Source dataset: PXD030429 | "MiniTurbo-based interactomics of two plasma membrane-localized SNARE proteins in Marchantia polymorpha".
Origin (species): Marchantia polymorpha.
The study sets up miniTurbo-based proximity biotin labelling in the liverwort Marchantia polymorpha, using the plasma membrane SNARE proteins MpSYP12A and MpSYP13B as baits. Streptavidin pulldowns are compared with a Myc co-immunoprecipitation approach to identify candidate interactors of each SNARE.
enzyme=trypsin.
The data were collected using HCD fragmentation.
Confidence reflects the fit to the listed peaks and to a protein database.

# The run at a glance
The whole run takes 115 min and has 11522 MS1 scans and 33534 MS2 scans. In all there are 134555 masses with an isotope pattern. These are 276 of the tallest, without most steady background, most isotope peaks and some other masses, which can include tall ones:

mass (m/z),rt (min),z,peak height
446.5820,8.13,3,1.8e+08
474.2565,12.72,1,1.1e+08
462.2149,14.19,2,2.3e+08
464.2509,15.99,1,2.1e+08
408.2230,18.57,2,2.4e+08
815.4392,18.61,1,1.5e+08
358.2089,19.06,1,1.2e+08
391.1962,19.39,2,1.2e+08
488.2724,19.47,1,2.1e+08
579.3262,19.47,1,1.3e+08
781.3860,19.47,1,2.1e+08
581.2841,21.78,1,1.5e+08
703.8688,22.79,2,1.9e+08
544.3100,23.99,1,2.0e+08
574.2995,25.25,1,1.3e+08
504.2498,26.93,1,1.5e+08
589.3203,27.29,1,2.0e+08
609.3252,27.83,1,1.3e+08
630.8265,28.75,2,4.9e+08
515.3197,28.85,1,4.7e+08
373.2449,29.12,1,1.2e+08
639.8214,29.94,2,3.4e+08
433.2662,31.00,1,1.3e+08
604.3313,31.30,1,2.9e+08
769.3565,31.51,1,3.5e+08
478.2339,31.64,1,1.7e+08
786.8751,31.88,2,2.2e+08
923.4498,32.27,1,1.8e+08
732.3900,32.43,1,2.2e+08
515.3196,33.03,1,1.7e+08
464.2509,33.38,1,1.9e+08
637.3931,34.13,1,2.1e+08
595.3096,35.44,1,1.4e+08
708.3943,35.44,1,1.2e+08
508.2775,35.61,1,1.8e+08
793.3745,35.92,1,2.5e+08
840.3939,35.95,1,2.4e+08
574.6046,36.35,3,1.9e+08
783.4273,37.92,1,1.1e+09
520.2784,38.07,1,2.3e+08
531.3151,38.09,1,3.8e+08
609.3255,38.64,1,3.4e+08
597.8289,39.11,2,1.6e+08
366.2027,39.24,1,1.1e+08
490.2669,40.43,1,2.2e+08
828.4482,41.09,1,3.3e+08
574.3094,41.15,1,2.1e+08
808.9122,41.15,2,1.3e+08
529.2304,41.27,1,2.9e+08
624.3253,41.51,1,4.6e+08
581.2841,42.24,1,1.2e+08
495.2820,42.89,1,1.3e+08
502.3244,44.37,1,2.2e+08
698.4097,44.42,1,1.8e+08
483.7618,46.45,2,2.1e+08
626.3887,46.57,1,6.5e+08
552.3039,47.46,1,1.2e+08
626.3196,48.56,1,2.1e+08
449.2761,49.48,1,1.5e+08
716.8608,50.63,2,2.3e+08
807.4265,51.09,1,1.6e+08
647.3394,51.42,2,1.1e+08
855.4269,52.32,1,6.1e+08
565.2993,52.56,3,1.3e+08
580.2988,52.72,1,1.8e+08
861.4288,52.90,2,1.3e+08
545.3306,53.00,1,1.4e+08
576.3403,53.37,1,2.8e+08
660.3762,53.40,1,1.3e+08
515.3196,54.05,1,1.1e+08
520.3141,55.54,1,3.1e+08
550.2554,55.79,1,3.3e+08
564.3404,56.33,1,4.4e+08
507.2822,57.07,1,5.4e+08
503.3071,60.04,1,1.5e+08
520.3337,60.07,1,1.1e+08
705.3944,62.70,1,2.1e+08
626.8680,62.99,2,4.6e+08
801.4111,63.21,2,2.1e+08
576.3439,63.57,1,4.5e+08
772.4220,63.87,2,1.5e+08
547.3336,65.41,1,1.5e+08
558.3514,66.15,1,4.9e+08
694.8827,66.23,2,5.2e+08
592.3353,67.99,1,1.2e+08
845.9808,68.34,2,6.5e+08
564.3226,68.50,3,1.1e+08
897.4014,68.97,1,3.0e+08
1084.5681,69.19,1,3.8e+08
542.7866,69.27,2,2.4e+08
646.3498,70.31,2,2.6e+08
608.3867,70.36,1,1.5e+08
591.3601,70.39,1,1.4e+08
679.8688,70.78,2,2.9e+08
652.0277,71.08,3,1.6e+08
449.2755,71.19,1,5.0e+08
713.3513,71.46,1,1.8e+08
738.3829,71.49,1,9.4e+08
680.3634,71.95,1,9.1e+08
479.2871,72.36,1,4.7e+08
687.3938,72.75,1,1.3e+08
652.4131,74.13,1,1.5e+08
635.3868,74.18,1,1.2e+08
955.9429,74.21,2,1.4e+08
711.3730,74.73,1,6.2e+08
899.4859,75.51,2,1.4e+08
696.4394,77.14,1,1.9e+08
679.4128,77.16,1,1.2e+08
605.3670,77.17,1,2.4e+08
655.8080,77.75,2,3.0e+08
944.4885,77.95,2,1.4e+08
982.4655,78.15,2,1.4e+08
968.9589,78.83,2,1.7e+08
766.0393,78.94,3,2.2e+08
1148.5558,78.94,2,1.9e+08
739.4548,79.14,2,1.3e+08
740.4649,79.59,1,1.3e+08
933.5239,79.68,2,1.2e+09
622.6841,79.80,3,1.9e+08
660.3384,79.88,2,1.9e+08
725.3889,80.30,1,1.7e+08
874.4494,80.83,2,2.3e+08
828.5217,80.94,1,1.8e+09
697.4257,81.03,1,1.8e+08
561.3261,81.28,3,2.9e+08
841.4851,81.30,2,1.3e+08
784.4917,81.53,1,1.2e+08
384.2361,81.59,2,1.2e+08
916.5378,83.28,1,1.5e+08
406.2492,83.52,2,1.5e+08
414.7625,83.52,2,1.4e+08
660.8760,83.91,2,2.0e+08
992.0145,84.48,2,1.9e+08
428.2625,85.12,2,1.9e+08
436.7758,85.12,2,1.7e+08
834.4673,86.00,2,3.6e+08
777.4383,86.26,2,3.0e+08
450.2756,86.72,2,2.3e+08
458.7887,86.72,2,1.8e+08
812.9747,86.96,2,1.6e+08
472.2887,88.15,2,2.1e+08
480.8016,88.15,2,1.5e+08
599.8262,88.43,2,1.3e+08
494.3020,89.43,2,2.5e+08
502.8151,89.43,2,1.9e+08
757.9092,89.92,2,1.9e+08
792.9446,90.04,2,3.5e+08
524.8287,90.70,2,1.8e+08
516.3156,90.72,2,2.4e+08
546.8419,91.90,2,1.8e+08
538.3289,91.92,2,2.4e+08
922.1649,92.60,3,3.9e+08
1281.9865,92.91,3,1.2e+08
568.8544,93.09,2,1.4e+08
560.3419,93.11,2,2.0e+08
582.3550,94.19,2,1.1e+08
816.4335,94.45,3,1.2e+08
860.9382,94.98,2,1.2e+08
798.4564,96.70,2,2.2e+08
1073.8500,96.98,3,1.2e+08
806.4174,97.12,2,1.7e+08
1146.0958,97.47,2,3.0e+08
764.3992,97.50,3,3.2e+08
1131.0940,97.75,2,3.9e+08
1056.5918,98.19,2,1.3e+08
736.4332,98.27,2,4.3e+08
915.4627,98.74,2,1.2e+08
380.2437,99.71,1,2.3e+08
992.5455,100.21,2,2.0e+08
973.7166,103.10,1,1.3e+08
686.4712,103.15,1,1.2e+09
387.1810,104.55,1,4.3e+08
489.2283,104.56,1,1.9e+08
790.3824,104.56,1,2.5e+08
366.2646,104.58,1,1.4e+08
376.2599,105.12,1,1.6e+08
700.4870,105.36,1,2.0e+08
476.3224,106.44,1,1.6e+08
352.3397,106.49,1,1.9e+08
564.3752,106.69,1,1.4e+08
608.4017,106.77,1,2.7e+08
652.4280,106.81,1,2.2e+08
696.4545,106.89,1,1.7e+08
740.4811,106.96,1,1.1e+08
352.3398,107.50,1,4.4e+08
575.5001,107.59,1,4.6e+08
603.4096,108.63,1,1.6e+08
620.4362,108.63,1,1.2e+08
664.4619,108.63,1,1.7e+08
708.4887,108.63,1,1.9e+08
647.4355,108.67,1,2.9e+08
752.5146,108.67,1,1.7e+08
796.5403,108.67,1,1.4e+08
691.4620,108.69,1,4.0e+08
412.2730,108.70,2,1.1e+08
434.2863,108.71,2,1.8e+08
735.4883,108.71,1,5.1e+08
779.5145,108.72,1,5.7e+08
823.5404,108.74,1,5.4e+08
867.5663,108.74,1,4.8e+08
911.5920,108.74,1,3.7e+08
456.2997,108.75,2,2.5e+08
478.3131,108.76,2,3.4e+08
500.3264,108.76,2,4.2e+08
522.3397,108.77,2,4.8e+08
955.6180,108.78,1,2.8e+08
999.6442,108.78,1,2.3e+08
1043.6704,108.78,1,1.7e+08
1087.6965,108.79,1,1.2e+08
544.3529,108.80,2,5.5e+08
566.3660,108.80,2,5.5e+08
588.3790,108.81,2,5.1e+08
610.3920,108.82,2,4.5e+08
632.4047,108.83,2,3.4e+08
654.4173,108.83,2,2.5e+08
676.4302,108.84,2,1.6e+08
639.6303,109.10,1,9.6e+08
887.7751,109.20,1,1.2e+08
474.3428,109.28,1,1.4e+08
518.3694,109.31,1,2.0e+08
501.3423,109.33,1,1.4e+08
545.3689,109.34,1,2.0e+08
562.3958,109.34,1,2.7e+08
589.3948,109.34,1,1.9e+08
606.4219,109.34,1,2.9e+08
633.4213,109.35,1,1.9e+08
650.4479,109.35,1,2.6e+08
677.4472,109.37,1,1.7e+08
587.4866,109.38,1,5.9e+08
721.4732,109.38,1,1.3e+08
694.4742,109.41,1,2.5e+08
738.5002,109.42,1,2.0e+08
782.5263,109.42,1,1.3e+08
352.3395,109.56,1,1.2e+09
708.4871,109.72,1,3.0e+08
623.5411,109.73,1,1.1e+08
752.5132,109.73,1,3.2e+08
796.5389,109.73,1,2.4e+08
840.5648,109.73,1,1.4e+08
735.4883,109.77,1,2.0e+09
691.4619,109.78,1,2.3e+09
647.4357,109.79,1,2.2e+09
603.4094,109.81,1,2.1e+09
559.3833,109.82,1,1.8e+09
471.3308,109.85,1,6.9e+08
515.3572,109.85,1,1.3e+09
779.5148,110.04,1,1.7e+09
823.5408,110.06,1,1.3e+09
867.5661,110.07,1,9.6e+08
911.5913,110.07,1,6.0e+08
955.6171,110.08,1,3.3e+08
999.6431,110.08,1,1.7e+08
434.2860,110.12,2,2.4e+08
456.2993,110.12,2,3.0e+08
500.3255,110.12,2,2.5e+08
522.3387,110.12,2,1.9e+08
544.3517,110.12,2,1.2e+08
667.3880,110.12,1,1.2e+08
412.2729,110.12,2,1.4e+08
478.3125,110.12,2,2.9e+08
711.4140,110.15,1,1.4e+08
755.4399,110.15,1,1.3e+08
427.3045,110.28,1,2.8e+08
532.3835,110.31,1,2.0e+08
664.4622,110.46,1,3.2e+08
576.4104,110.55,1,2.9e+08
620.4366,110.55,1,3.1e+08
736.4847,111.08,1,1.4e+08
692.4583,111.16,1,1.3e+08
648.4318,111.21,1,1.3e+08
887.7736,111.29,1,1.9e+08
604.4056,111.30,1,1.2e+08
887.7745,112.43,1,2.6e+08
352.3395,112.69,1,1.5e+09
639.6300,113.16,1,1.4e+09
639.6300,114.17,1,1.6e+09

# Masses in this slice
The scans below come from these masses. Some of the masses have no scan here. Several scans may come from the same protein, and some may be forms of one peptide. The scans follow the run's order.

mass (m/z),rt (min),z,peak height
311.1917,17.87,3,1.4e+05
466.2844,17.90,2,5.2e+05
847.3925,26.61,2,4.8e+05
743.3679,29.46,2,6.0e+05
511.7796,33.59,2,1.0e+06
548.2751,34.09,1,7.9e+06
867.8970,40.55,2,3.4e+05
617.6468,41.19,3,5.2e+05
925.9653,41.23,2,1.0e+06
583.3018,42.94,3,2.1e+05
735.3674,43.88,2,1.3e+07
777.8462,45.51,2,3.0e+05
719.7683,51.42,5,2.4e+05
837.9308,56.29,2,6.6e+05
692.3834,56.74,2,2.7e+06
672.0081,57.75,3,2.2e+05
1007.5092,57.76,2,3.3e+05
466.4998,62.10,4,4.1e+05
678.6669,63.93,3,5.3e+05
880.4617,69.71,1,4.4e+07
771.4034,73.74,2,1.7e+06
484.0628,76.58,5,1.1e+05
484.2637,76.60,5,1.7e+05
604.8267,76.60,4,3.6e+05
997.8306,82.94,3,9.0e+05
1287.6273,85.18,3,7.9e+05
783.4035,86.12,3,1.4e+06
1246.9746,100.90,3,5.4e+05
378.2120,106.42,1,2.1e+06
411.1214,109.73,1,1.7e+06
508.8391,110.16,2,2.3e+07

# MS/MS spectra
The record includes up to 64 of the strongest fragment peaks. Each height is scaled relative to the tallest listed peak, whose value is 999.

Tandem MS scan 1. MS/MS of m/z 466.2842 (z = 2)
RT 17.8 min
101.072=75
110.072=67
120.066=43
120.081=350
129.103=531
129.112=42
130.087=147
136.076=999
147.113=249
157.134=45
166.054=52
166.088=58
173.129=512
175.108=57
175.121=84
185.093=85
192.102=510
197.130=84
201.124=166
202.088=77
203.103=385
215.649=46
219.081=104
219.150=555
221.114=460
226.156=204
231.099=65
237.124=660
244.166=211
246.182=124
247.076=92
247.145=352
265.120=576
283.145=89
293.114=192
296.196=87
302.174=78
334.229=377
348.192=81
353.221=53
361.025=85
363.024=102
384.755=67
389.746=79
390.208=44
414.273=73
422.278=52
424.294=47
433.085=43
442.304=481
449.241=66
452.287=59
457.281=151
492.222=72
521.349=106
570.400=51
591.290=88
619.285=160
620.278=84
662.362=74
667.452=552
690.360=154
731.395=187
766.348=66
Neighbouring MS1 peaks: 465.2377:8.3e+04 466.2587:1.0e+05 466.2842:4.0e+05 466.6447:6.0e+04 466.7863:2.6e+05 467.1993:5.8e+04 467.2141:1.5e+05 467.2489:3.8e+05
Fragment ions: 129.103 -> y1-H2O; 130.087 -> y1-NH3; 136.076 -> imm(Y); 147.113 -> y1; 237.124 -> a2; 246.182 -> y2; 265.120 -> b2; 296.196 -> PVV internal; 334.229 -> y6²⁺; 384.755 -> y7²⁺; 422.278 -> PKPV internal; 424.294 -> y4-H2O; 442.304 -> y4; 457.281 -> precursor-H2O²⁺; 521.349 -> PKPVV internal; 570.400 -> y5; 667.452 -> y6
Best match: YTPKPVVK
Certainty: 0.99
From: BAT2 N-terminal domain-containing protein (AXG93_1487s1160, A0A176WN51)

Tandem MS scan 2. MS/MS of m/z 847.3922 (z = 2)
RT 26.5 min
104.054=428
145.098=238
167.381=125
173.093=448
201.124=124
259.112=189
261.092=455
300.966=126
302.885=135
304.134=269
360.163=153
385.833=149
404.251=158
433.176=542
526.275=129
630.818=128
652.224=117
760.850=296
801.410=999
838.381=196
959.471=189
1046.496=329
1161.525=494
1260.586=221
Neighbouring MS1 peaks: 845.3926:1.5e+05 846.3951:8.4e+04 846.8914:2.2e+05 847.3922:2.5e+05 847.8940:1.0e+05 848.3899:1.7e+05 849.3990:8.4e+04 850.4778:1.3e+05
Fragment ions: 104.054 -> imm(M); 145.098 -> a2; 173.093 -> b2; 261.092 -> ME internal; 304.134 -> b3; 404.251 -> y3; 433.176 -> b4; 630.818 -> y13²⁺; 760.850 -> y15²⁺; 801.410 -> y8; 838.381 -> precursor-NH3²⁺; 959.471 -> y10; 1046.496 -> y11; 1161.525 -> y12; 1260.586 -> y13
Best match: TAMEVDSGTPGGADKEK at M+1
Certainty: 0.99
From: H/ACA ribonucleoprotein complex subunit 2 (AXG93_1962s1750, A0A176WDK1)

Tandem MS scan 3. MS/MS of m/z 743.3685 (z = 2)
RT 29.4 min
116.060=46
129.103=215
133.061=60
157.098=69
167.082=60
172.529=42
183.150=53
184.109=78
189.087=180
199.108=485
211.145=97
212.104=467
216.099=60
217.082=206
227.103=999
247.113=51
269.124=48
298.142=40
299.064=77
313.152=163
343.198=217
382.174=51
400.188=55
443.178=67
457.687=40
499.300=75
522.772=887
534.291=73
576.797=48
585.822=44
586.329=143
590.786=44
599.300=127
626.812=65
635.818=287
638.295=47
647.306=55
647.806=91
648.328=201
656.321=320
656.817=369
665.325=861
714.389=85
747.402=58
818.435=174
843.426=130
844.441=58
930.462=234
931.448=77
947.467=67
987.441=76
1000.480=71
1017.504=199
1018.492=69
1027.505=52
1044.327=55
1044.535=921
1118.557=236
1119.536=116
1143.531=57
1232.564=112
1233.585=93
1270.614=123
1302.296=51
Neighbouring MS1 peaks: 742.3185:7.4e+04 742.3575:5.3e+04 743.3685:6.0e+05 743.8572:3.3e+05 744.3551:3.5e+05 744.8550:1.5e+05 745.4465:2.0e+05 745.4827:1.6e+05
Fragment ions: 129.103 -> a2; 133.061 -> y1; 157.098 -> b2; 313.152 -> PNT internal; 343.198 -> y3; 499.300 -> y4; 586.329 -> y5; 656.321 -> y12-H2O²⁺; 656.817 -> y12-NH3²⁺; 665.325 -> y12²⁺; 714.389 -> y6; 843.426 -> y7; 930.462 -> y8; 987.441 -> b10; 1000.480 -> y9-NH3; 1017.504 -> y9; 1118.557 -> y10; 1143.531 -> b11; 1232.564 -> y11
Best match: GVPNTSSEQSRPIN
Certainty: 0.99
From: BAT2 N-terminal domain-containing protein (AXG93_1487s1160, A0A176WN51)

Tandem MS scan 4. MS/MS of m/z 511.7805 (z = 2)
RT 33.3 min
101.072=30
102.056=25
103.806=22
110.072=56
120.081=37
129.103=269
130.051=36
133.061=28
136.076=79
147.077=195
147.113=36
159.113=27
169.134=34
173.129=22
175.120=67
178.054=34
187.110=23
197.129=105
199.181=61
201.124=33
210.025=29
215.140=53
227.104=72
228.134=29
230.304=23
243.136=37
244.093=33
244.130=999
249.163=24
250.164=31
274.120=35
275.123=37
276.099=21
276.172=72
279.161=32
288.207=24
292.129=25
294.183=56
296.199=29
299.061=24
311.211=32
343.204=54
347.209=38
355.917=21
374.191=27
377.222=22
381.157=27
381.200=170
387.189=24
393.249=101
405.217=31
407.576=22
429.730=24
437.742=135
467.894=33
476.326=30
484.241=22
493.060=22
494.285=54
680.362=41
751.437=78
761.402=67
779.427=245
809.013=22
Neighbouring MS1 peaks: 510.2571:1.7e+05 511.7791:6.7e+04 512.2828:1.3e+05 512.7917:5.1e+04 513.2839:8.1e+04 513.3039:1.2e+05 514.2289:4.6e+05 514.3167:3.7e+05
Fragment ions: 101.072 -> imm(Q); 102.056 -> imm(E); 130.051 -> y1-NH3; 147.077 -> y1; 227.104 -> y2-NH3; 244.130 -> y2; 294.183 -> PPV internal; 296.199 -> PVV internal; 387.189 -> b3; 393.249 -> PPVV internal; 484.241 -> b4; 680.362 -> b6; 751.437 -> a7; 779.427 -> b7
Best match: KEEPPVVPQ
Certainty: 0.98
From: BAT2 N-terminal domain-containing protein (AXG93_1487s1160, A0A176WN51)

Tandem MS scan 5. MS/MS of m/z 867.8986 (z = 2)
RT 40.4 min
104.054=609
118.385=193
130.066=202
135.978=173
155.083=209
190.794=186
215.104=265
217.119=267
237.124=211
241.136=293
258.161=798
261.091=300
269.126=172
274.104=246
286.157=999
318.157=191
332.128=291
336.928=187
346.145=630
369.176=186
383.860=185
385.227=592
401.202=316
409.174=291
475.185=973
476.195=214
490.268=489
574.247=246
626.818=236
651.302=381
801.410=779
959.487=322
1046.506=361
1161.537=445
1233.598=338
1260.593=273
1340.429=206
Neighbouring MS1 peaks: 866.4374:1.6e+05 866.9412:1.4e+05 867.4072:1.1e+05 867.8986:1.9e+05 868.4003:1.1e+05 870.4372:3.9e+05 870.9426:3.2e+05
Fragment ions: 104.054 -> imm(M); 215.104 -> b2; 332.128 -> AME internal; 346.145 -> b3; 401.202 -> y8²⁺; 475.185 -> b4; 574.247 -> b5; 801.410 -> y8; 959.487 -> y10; 1046.506 -> y11; 1161.537 -> y12; 1260.593 -> y13
Best match: (+42.01)-TAMEVDSGTPGGADKEK
Certainty: 0.90
From: H/ACA ribonucleoprotein complex subunit 2 (AXG93_1962s1750, A0A176WDK1)

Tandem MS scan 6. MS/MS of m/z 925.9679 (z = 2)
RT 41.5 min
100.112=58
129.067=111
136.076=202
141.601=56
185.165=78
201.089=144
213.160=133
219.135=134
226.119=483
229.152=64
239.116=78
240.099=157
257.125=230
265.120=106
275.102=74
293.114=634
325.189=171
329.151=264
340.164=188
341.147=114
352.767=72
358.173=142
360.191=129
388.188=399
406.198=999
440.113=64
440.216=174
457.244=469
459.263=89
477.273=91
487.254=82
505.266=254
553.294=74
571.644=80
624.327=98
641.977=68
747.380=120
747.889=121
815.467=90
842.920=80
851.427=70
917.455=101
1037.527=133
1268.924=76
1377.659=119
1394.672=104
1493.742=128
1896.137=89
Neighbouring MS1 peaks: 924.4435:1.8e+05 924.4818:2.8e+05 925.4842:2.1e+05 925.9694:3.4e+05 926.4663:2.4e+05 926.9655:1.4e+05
Fragment ions: 239.116 -> b2-H2O; 240.099 -> b2-NH3; 257.125 -> b2; 325.189 -> LNP internal; 340.164 -> b3-H2O; 341.147 -> b3-NH3; 358.173 -> b3; 360.191 -> y3; 440.216 -> y4-NH3; 457.244 -> y4; 747.380 -> y13²⁺; 747.889 -> y13²⁺ 13C; 851.427 -> b15-NH3²⁺; 917.455 -> precursor-NH3²⁺; 1377.659 -> b12-NH3; 1394.672 -> b12; 1493.742 -> y13
Best match: QQTPPTEKEQLNPQVN
Certainty: 0.85
From: BAT2 N-terminal domain-containing protein (AXG93_1487s1160, A0A176WN51)

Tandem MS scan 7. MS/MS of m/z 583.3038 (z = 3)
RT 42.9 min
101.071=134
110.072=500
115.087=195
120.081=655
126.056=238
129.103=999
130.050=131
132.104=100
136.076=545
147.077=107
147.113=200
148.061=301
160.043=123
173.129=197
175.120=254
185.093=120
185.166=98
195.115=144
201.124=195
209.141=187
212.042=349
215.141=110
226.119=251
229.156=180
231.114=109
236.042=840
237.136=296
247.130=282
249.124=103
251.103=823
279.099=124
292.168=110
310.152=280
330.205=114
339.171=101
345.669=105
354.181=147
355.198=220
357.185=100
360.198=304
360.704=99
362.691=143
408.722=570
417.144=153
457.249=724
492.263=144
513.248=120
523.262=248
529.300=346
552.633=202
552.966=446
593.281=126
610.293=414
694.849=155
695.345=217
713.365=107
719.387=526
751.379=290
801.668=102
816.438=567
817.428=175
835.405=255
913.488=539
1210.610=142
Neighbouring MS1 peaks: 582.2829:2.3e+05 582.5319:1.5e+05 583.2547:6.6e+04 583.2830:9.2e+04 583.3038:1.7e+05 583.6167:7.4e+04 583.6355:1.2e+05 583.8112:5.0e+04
Fragment ions: 101.071 -> imm(Q); 110.072 -> imm(H); 136.076 -> imm(Y); 175.120 -> y1; 292.168 -> PPP internal; 310.152 -> b3; 345.669 -> b7-NH3²⁺; 354.181 -> b7²⁺; 360.198 -> y6²⁺; 408.722 -> y7²⁺; 457.249 -> y8²⁺; 523.262 -> b5; 610.293 -> b6; 719.387 -> y6; 816.438 -> y7; 835.405 -> b8; 913.488 -> y8
Best match: TAHVNSPQPPPVAYNR
Certainty: 0.99
From: BAT2 N-terminal domain-containing protein (AXG93_1487s1160, A0A176WN51)

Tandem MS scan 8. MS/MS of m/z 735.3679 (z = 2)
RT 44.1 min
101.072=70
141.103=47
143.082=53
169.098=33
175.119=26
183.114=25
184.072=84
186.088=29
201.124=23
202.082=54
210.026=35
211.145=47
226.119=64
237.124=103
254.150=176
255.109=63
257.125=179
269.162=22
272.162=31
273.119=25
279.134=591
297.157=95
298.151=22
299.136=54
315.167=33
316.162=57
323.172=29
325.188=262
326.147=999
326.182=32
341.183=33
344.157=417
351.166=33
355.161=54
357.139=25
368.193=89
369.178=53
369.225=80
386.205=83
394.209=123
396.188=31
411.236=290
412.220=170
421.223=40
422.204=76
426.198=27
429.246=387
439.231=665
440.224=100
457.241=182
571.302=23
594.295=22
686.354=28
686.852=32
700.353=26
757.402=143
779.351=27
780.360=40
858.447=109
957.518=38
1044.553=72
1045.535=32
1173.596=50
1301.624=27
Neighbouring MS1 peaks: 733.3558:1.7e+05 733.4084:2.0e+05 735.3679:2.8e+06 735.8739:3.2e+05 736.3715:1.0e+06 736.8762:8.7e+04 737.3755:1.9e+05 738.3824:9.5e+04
Fragment ions: 101.072 -> imm(Q); 141.103 -> a2; 169.098 -> b2; 175.119 -> y1; 269.162 -> a3; 297.157 -> b3; 369.225 -> y3; 426.198 -> b4; 594.295 -> b6-H2O; 757.402 -> y6; 858.447 -> y7; 957.518 -> y8; 1044.553 -> y9; 1173.596 -> y10
Best match: APQESVTPYQPPR
Certainty: 0.90
From: BAT2 N-terminal domain-containing protein (AXG93_1487s1160, A0A176WN51)

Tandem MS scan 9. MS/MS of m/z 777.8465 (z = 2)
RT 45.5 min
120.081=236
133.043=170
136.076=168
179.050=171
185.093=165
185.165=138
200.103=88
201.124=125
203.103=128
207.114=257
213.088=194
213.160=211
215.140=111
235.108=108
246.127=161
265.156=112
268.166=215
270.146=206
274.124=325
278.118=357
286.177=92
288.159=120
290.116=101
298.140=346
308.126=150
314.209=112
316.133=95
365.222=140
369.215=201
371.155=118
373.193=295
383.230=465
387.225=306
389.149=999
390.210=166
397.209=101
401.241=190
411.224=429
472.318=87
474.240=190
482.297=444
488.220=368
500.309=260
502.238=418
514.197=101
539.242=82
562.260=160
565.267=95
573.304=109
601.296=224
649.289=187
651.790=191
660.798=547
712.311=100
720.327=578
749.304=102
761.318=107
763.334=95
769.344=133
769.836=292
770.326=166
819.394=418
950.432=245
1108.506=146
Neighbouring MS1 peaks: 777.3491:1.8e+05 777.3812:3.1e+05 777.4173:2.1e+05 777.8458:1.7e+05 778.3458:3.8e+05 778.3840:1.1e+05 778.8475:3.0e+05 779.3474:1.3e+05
Fragment ions: 120.081 -> imm(F); 207.114 -> a2; 235.108 -> b2; 290.116 -> GTM internal; 371.155 -> PDGT internal; 390.210 -> y3; 562.260 -> y5; 649.289 -> y6; 651.790 -> y13-H2O²⁺; 660.798 -> y13²⁺; 720.327 -> y7; 769.344 -> precursor-NH3²⁺; 819.394 -> y8; 950.432 -> y9; 1108.506 -> y11
Best match: FSPDGTMVASGDQSR
Certainty: 0.99
From: Anaphase-promoting complex subunit 4 WD40 domain-containing protein (AXG93_4448s1090, A0A176VCS9)

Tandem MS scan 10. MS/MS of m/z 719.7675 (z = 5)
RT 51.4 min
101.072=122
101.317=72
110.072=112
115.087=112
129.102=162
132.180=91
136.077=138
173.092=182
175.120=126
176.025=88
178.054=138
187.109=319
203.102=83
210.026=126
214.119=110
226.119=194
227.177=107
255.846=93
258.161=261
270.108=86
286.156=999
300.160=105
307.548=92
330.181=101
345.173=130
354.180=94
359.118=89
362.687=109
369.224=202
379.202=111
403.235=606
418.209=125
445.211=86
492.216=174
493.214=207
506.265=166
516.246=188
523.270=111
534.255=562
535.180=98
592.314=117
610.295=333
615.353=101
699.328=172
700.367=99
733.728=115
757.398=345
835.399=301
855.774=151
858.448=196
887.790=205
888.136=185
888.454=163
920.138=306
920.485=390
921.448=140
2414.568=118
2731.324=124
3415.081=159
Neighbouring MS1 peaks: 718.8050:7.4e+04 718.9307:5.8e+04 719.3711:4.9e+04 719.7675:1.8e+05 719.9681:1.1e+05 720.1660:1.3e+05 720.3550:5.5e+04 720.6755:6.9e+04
Fragment ions: 101.072 -> imm(Q); 110.072 -> imm(H); 136.077 -> imm(Y); 173.092 -> b2; 175.120 -> y1; 345.173 -> b7-H2O²⁺; 354.180 -> b7²⁺; 369.224 -> y3; 379.202 -> y6²⁺; 418.209 -> b8²⁺; 523.270 -> b5; 610.295 -> b6; 757.398 -> y6; 835.399 -> b8; 858.448 -> y7; 887.790 -> y23³⁺; 920.138 -> y24³⁺; 921.448 -> b17-NH3²⁺
Best match: TAHVNSPQPPPVAYNREHKAPQESVTPYQPPR at M+2
Certainty: 0.80
Competing matches: TAHVNSPQPPPVAYN(+0.98)REHKAPQESVTPYQPPR at M+1 (prob. 0.05)
The extra dalton could be deamidation or an isotope peak.
From: BAT2 N-terminal domain-containing protein (AXG93_1487s1160, A0A176WN51)

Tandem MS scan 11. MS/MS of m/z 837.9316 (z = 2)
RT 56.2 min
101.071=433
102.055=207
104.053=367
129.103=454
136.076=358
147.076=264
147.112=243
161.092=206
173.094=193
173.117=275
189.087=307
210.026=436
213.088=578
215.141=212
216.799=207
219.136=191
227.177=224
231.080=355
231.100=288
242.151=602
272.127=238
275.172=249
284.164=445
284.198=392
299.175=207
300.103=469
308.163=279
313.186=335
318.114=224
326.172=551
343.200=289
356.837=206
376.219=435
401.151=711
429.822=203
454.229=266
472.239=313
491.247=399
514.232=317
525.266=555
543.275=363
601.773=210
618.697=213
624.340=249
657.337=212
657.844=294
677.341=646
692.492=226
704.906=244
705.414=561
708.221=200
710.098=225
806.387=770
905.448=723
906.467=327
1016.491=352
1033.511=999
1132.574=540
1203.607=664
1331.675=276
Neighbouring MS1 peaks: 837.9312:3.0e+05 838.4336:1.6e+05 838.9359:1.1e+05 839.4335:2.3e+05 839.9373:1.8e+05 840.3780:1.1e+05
Fragment ions: 101.071 -> imm(Q); 102.055 -> a1; 129.103 -> y1-H2O; 147.112 -> y1; 213.088 -> b2-H2O; 231.100 -> b2; 242.151 -> IQ internal; 275.172 -> y3; 313.186 -> IQA internal; 326.172 -> b3-H2O; 376.219 -> y4; 454.229 -> b4-H2O; 472.239 -> b4; 491.247 -> y5; 525.266 -> b5-H2O; 543.275 -> b5; 624.340 -> b6-H2O; 657.337 -> y13-H2O²⁺; 657.844 -> y13-NH3²⁺; 677.341 -> y7; 806.387 -> y8; 905.448 -> y9; 1016.491 -> y10-NH3; 1033.511 -> y10; 1132.574 -> y11; 1203.607 -> y12; 1331.675 -> y13
Best match: ETIQAVQVESVDTGAK
Certainty: 0.99
From: BAT2 N-terminal domain-containing protein (AXG93_1487s1160, A0A176WN51)

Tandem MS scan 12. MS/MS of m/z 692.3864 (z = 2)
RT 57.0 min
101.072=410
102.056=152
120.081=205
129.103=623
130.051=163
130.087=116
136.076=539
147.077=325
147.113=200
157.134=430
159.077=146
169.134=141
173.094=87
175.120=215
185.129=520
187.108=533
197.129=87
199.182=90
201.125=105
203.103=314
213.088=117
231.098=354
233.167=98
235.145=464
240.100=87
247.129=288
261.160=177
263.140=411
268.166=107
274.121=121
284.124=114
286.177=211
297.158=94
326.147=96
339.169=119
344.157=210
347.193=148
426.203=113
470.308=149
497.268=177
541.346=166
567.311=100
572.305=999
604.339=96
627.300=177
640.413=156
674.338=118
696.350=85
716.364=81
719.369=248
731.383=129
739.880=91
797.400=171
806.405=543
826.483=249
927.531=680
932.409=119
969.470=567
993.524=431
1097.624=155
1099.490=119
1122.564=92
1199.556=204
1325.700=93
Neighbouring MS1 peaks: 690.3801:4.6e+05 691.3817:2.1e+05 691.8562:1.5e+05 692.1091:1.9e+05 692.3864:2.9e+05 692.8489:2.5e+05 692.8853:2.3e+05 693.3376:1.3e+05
Fragment ions: 101.072 -> imm(Q); 102.056 -> imm(E); 159.077 -> b2; 175.120 -> y1; 326.147 -> b4-H2O; 344.157 -> b4; 470.308 -> y4; 541.346 -> y5; 604.339 -> y12-H2O²⁺; 640.413 -> y6; 826.483 -> y8; 927.531 -> y9; 1097.624 -> y11
Best match: SAQGITGEVAPVVR
Certainty: 0.99
From: BAT2 N-terminal domain-containing protein (AXG93_1487s1160, A0A176WN51)

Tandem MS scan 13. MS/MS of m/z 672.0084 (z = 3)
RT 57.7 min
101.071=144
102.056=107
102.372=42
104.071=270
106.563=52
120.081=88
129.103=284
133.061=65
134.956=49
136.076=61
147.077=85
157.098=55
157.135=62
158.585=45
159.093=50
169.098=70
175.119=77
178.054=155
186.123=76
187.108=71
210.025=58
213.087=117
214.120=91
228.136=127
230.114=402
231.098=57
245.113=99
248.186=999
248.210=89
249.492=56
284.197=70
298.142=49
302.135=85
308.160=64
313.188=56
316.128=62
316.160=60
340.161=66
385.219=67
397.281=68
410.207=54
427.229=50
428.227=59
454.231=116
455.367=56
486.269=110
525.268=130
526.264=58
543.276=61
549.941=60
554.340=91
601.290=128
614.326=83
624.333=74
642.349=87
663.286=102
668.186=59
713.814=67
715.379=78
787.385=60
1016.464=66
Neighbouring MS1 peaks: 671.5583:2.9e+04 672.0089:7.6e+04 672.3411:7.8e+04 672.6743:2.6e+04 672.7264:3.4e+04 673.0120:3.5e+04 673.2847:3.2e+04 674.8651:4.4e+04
Relative to scan 11, this peptide measures about 339.15 Da heavier. The peaks in common include that scan's b2 and b5. Shifted by that mass: scan 11's y1 to 486.269 (y4 here), y3 to 614.326 (y6 here), y4 to 715.379 (y7 here).
Fragment ions: 101.071 -> imm(Q); 102.056 -> a1; 133.061 -> y1; 213.087 -> b2-H2O; 230.114 -> y2; 231.098 -> b2; 302.135 -> SVD internal; 313.188 -> IQA internal; 340.161 -> y3-H2O; 385.219 -> GAKQ internal; 427.229 -> QAVQ internal; 454.231 -> b4-H2O; 486.269 -> y4; 525.268 -> b5-H2O; 543.276 -> b5; 614.326 -> y6; 624.333 -> b6-H2O; 642.349 -> b6; 715.379 -> y7
Best match: ETIQAVQVESVDTGAKQPN
Certainty: 0.90
From: BAT2 N-terminal domain-containing protein (AXG93_1487s1160, A0A176WN51)

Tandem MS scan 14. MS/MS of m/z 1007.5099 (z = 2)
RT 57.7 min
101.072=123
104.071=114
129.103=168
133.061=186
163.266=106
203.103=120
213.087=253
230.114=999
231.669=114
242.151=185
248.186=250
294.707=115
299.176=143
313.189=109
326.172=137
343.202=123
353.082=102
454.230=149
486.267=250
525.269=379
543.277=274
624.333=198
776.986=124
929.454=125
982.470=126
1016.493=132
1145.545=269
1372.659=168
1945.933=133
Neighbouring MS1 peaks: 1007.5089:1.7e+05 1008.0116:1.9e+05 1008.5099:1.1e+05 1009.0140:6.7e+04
Same neutral mass as scan 13, in a different charge state and at about the same time. Recurring here: scan 13's b5, y1, y2 and y4.
Fragment ions: 101.072 -> imm(Q); 133.061 -> y1; 203.103 -> a2; 213.087 -> b2-H2O; 230.114 -> y2; 242.151 -> IQ internal; 313.189 -> IQA internal; 326.172 -> b3-H2O; 454.230 -> b4-H2O; 486.267 -> y4; 525.269 -> b5-H2O; 543.277 -> b5; 624.333 -> b6-H2O; 1016.493 -> y10; 1145.545 -> y11; 1372.659 -> y13
Best match: ETIQAVQVESVDTGAKQPN
Certainty: 0.90
From: BAT2 N-terminal domain-containing protein (AXG93_1487s1160, A0A176WN51)

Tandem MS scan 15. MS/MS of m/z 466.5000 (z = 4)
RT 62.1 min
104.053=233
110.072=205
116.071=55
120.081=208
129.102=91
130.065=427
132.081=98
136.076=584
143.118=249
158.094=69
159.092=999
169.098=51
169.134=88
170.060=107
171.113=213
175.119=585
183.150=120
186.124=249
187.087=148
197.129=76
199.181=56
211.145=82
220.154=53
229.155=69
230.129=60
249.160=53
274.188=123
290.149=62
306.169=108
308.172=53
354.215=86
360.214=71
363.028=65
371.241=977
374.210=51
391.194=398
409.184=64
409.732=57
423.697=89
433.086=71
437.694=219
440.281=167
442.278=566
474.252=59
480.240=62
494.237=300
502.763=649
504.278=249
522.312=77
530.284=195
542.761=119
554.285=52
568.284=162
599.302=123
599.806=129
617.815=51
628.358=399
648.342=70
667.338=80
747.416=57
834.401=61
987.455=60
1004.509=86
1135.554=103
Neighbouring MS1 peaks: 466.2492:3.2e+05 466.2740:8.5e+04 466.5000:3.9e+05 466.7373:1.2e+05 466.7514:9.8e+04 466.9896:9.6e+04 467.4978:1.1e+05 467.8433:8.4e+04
Fragment ions: 104.053 -> imm(M); 110.072 -> imm(H); 143.118 -> a2; 158.094 -> y1-NH3; 159.092 -> imm(W); 169.098 -> AP internal; 169.134 -> PV-CO internal; 171.113 -> b2; 175.119 -> y1; 186.124 -> y3²⁺; 197.129 -> PV internal; 274.188 -> y2; 306.169 -> y5-NH3²⁺; 308.172 -> HVA internal; 354.215 -> y3-NH3; 371.241 -> y3; 374.210 -> b7²⁺; 409.732 -> b8²⁺; 442.278 -> y4; 474.252 -> b9²⁺; 502.763 -> b10²⁺; 568.284 -> b11²⁺; 617.815 -> b12²⁺; 628.358 -> y5; 648.342 -> b6; 747.416 -> b7; 1004.509 -> b10; 1135.554 -> b11
Best match: VADKPHVAEGMVWAPVR at M+1
Certainty: 0.99
From: BAT2 N-terminal domain-containing protein (AXG93_1487s1160, A0A176WN51)

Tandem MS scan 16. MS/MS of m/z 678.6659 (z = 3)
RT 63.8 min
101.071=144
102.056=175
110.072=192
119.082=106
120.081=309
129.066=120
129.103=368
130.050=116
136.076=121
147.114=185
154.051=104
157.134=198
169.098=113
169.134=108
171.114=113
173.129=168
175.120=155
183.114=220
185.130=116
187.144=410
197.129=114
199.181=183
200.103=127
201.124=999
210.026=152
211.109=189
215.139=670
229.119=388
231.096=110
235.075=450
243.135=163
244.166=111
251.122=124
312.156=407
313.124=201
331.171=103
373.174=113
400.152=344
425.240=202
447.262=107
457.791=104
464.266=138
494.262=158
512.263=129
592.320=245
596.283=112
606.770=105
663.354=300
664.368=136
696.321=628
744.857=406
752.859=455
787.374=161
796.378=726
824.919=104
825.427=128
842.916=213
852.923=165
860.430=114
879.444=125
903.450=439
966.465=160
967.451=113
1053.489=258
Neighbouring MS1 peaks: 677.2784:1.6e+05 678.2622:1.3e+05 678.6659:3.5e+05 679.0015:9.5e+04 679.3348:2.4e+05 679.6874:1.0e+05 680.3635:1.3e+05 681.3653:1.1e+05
Fragment ions: 101.071 -> AG-CO internal; 102.056 -> a1; 110.072 -> imm(H); 120.081 -> imm(F); 129.066 -> AG internal; 171.114 -> LG internal; 175.120 -> y1; 187.144 -> TL-CO internal; 197.129 -> TL-H2O internal; 200.103 -> AGA internal; 201.124 -> a2; 211.109 -> b2-H2O; 215.139 -> TL internal; 229.119 -> b2; 312.156 -> b3-H2O; 425.240 -> b4-H2O; 464.266 -> y4; 512.263 -> b5-H2O; 592.320 -> y6; 663.354 -> y7; 696.321 -> y15²⁺; 752.859 -> y16²⁺; 787.374 -> y17-H2O²⁺; 796.378 -> y17²⁺; 852.923 -> y18²⁺; 879.444 -> y9; 903.450 -> y19²⁺; 966.465 -> y10; 1053.489 -> y11
Best match: EVTLSLGSGHSSSEAGAAAFR
Certainty: 0.99
From: BAT2 N-terminal domain-containing protein (AXG93_1487s1160, A0A176WN51)

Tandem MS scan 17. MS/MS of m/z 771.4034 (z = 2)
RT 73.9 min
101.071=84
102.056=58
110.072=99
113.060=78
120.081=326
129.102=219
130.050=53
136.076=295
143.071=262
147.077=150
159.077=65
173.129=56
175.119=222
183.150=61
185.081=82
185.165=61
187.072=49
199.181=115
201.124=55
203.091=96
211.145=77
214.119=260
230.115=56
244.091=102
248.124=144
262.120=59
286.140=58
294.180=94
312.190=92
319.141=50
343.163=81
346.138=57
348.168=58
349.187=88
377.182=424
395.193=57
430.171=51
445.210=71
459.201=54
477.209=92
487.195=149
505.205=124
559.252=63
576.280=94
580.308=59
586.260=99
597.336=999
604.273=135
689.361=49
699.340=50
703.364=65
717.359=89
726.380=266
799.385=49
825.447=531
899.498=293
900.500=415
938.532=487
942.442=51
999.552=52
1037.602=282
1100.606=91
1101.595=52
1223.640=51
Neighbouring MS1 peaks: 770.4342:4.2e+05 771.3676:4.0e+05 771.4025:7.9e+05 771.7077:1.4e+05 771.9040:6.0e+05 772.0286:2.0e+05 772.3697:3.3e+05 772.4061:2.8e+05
Fragment ions: 102.056 -> imm(E); 120.081 -> imm(F); 159.077 -> GE-CO internal; 175.119 -> y1; 187.072 -> GE internal; 244.091 -> GGE internal; 262.120 -> b3; 286.140 -> GEV internal; 294.180 -> PPV internal; 319.141 -> b4; 343.163 -> GGEV internal; 477.209 -> a6; 487.195 -> b6-H2O; 505.205 -> b6; 576.280 -> a7; 580.308 -> y5-NH3; 586.260 -> b7-H2O; 597.336 -> y5; 604.273 -> b7; 689.361 -> a8; 717.359 -> b8; 726.380 -> y6; 825.447 -> y7; 938.532 -> y8; 1037.602 -> y9
Best match: GGFGGEVIVEPPVER
Certainty: 0.99
From: BAT2 N-terminal domain-containing protein (AXG93_1487s1160, A0A176WN51)

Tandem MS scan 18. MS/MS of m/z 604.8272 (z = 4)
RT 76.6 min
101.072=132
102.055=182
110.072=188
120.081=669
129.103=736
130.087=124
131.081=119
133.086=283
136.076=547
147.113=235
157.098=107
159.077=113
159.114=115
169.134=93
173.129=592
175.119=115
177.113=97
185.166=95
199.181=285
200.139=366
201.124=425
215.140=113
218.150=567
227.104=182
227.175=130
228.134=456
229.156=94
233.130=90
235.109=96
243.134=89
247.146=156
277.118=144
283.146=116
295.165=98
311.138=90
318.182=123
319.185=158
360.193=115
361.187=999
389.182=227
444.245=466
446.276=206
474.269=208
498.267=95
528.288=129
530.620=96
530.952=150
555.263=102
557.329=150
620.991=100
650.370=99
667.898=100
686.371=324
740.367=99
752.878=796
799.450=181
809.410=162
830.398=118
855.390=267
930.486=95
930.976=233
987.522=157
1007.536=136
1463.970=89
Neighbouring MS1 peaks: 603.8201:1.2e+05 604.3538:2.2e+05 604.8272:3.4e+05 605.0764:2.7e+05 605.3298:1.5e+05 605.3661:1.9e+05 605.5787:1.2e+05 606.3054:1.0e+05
Fragment ions: 102.055 -> imm(E); 110.072 -> imm(H); 129.103 -> y1-H2O; 130.087 -> y1-NH3; 131.081 -> a2; 147.113 -> y1; 159.077 -> b2; 200.139 -> y2-H2O; 201.124 -> y2-NH3; 218.150 -> y2; 444.245 -> y4; 528.288 -> b5; 557.329 -> y5; 686.371 -> y6; 740.367 -> b7; 752.878 -> b14²⁺; 799.450 -> y7; 809.410 -> b15²⁺; 855.390 -> b8; 930.486 -> b17²⁺
Best match: GTVRNPDDLDKVGHLLELPEAK
Certainty: 0.99
From: NAD-dependent epimerase/dehydratase domain-containing protein (AXG93_2772s1030, A0A176WGH7)

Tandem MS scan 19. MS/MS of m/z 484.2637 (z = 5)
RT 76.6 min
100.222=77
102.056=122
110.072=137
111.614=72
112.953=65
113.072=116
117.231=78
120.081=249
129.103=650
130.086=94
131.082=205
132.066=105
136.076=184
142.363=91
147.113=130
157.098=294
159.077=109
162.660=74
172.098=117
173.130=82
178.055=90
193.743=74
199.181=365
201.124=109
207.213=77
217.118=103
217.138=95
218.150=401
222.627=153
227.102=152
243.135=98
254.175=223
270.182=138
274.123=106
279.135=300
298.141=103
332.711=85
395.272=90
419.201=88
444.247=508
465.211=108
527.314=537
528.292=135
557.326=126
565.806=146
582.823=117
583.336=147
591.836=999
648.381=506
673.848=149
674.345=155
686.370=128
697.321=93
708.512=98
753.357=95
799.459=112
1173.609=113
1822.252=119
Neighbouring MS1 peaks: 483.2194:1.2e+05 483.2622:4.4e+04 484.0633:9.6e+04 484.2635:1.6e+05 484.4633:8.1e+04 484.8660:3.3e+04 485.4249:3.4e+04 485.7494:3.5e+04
Fragment ions: 102.056 -> imm(E); 110.072 -> imm(H); 129.103 -> y1-H2O; 130.086 -> y1-NH3; 131.082 -> a2; 147.113 -> y1; 159.077 -> b2; 201.124 -> y2-NH3; 218.150 -> y2; 222.627 -> y4²⁺; 298.141 -> PEA internal; 419.201 -> b8-H2O²⁺; 444.247 -> y4; 528.292 -> b5; 557.326 -> y5; 686.370 -> y6; 799.459 -> y7
Best match: GTVRNPDDLDKVGHLLELPEAK at M+1
Certainty: 0.90
From: NAD-dependent epimerase/dehydratase domain-containing protein (AXG93_2772s1030, A0A176WGH7)

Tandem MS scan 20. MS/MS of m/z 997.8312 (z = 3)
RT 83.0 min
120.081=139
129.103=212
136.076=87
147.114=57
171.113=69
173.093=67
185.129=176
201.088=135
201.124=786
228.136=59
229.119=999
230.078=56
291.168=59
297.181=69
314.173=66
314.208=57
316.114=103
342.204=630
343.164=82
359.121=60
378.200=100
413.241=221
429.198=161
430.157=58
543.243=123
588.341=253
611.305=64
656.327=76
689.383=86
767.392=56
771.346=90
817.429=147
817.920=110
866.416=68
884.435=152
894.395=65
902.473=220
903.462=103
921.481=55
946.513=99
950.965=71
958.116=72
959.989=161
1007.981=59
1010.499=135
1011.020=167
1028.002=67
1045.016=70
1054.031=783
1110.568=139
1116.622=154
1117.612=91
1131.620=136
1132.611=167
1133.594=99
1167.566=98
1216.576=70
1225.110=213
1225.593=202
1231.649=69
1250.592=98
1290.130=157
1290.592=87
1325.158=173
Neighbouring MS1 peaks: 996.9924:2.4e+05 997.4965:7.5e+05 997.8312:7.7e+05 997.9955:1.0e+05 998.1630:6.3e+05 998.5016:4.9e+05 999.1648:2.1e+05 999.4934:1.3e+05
Fragment ions: no ion series assigned
Best match: not identified

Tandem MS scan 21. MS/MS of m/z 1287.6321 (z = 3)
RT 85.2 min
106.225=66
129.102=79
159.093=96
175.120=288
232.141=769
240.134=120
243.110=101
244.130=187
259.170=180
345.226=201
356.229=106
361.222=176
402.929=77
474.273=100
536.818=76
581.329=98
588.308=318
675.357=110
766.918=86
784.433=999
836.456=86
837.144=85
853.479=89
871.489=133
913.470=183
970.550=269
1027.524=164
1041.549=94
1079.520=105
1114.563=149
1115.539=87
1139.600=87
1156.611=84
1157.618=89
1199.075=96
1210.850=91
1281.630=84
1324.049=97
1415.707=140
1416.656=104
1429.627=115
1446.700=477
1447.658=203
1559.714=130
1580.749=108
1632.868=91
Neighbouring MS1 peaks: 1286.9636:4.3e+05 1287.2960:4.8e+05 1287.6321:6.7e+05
Fragment ions: 159.093 -> imm(W); 175.120 -> y1; 232.141 -> y2; 240.134 -> b2-NH3; 243.110 -> NQ internal; 345.226 -> y3; 356.229 -> b3; 474.273 -> y4; 581.329 -> b5-NH3; 588.308 -> y5; 784.433 -> y7; 853.479 -> b8-H2O; 871.489 -> b8; 913.470 -> y8; 970.550 -> b9; 1027.524 -> y9; 1114.563 -> y10; 1139.600 -> b11-NH3; 1156.611 -> b11; 1157.618 -> b11 13C; 1415.707 -> b13; 1416.656 -> b27²⁺; 1429.627 -> y14-NH3; 1446.700 -> y14; 1580.749 -> y30²⁺
Best match: QKVELTTAVADVC(+57.02)GEVNQGWNIGSSTSNEPVNEIGR at M+2
Certainty: 0.85
From: BAT2 N-terminal domain-containing protein (AXG93_1487s1160, A0A176WN51)

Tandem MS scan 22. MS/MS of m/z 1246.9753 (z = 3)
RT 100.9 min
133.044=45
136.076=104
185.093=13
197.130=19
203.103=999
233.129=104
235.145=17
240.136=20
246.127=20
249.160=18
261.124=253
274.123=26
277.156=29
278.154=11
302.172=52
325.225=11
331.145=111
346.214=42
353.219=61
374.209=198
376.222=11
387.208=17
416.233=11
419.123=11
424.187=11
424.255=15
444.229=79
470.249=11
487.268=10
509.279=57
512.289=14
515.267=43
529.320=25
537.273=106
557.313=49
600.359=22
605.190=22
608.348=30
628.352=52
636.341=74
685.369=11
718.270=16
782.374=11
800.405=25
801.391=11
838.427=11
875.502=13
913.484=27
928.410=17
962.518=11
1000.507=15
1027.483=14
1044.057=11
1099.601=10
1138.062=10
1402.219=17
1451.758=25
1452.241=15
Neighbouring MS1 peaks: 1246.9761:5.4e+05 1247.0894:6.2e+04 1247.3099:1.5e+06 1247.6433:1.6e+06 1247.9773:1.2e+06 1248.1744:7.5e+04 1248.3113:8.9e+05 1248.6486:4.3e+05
Fragment ions: 133.044 -> imm(C(cam)); 136.076 -> imm(Y); 185.093 -> y2-H2O; 197.130 -> VP internal; 203.103 -> y2; 233.129 -> PY-CO internal; 246.127 -> LC(+57.02)-CO internal; 249.160 -> YI-CO internal; 261.124 -> PY internal; 274.123 -> LC(+57.02) internal; 277.156 -> YI internal; 302.172 -> y3; 331.145 -> b3; 374.209 -> PYI internal; 376.222 -> IYV internal; 387.208 -> LC(+57.02)I internal; 416.233 -> a4; 419.123 -> C(+57.02)EE internal; 444.229 -> b4; 529.320 -> a5; 537.273 -> PYIY internal; 557.313 -> b5; 600.359 -> a6; 628.352 -> b6; 636.341 -> PYIYV internal; 685.369 -> b7; 800.405 -> b8; 913.484 -> b9; 1000.507 -> b10
Best match: GLC(+57.02)IIAGDISPIDVITHVPILC(+57.02)EEADVPYIYVPS
Certainty: 0.90
From: H/ACA ribonucleoprotein complex subunit 2 (AXG93_1962s1750, A0A176WDK1)

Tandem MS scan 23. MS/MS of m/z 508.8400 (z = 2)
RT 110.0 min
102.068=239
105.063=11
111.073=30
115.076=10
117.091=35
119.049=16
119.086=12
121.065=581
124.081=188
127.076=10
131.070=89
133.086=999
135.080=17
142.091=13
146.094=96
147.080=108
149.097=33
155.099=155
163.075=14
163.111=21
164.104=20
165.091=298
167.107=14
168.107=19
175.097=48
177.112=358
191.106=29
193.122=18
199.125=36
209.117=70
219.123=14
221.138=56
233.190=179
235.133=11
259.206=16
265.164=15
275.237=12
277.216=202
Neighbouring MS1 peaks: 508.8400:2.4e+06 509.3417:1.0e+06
Fragment ions: no ion series assigned
Best match: no confident match

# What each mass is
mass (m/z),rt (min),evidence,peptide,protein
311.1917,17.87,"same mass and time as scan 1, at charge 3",YTPKPVVK,BAT2 N-terminal domain-containing protein (A0A176WN51)
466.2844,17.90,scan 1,YTPKPVVK,BAT2 N-terminal domain-containing protein (A0A176WN51)
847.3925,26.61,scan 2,TAMEVDSGTPGGADKEK at M+1,H/ACA ribonucleoprotein complex subunit 2 (A0A176WDK1)
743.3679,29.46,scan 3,GVPNTSSEQSRPIN,BAT2 N-terminal domain-containing protein (A0A176WN51)
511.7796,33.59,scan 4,KEEPPVVPQ,BAT2 N-terminal domain-containing protein (A0A176WN51)
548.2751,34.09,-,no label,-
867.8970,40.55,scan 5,(+42.01)-TAMEVDSGTPGGADKEK,H/ACA ribonucleoprotein complex subunit 2 (A0A176WDK1)
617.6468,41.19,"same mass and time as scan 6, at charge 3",QQTPPTEKEQLNPQVN,BAT2 N-terminal domain-containing protein (A0A176WN51)
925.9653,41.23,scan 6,QQTPPTEKEQLNPQVN,BAT2 N-terminal domain-containing protein (A0A176WN51)
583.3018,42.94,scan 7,TAHVNSPQPPPVAYNR,BAT2 N-terminal domain-containing protein (A0A176WN51)
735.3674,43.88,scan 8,APQESVTPYQPPR,BAT2 N-terminal domain-containing protein (A0A176WN51)
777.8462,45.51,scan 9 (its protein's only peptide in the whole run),FSPDGTMVASGDQSR,Anaphase-promoting complex subunit 4 WD40 domain-containing protein (A0A176VCS9) (rests on one peptide)
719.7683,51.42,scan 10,TAHVNSPQPPPVAYNREHKAPQESVTPYQPPR at M+2 (uncertain),BAT2 N-terminal domain-containing protein (A0A176WN51)
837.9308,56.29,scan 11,ETIQAVQVESVDTGAK,BAT2 N-terminal domain-containing protein (A0A176WN51)
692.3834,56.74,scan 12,SAQGITGEVAPVVR,BAT2 N-terminal domain-containing protein (A0A176WN51)
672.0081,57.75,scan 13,ETIQAVQVESVDTGAKQPN,BAT2 N-terminal domain-containing protein (A0A176WN51)
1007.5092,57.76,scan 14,ETIQAVQVESVDTGAKQPN,BAT2 N-terminal domain-containing protein (A0A176WN51)
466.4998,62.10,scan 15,VADKPHVAEGMVWAPVR at M+1,BAT2 N-terminal domain-containing protein (A0A176WN51)
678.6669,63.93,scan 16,EVTLSLGSGHSSSEAGAAAFR,BAT2 N-terminal domain-containing protein (A0A176WN51)
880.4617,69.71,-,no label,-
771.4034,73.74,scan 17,GGFGGEVIVEPPVER,BAT2 N-terminal domain-containing protein (A0A176WN51)
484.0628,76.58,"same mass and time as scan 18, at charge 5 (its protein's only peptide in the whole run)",GTVRNPDDLDKVGHLLELPEAK,NAD-dependent epimerase/dehydratase domain-containing protein (A0A176WGH7) (rests on one peptide)
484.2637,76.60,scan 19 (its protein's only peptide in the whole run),GTVRNPDDLDKVGHLLELPEAK at M+1,NAD-dependent epimerase/dehydratase domain-containing protein (A0A176WGH7) (rests on one peptide)
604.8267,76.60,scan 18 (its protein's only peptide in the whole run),GTVRNPDDLDKVGHLLELPEAK,NAD-dependent epimerase/dehydratase domain-containing protein (A0A176WGH7) (rests on one peptide)
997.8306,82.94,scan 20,no label,-
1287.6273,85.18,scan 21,QKVELTTAVADVC(+57.02)GEVNQGWNIGSSTSNEPVNEIGR at M+2,BAT2 N-terminal domain-containing protein (A0A176WN51)
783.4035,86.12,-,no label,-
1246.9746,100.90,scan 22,GLC(+57.02)IIAGDISPIDVITHVPILC(+57.02)EEADVPYIYVPS,H/ACA ribonucleoprotein complex subunit 2 (A0A176WDK1)
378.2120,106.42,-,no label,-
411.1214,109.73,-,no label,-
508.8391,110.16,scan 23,"probably a PEG-type polymer or detergent, one of a series with steps of C2H4O",-

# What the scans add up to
- Scans 1, 3, 4, 6, 7, 8, 10, 11, 12, 13, 14, 15, 16, 17 and 21: 14 peptides of BAT2 N-terminal domain-containing protein (AXG93_1487s1160, A0A176WN51). These scans cover residues 1258-1278, 1290-1325, 1415-1431, 1443-1466, 1478-1485, 1561-1579, 1593-1606, 1620-1635, 1640-1671 and 1759-1772 of its 2053 residues.
- Scans 2, 5 and 22: 2 peptides of H/ACA ribonucleoprotein complex subunit 2 (AXG93_1962s1750, A0A176WDK1). These scans cover residues 2-18 and 70-103 of its 158 residues.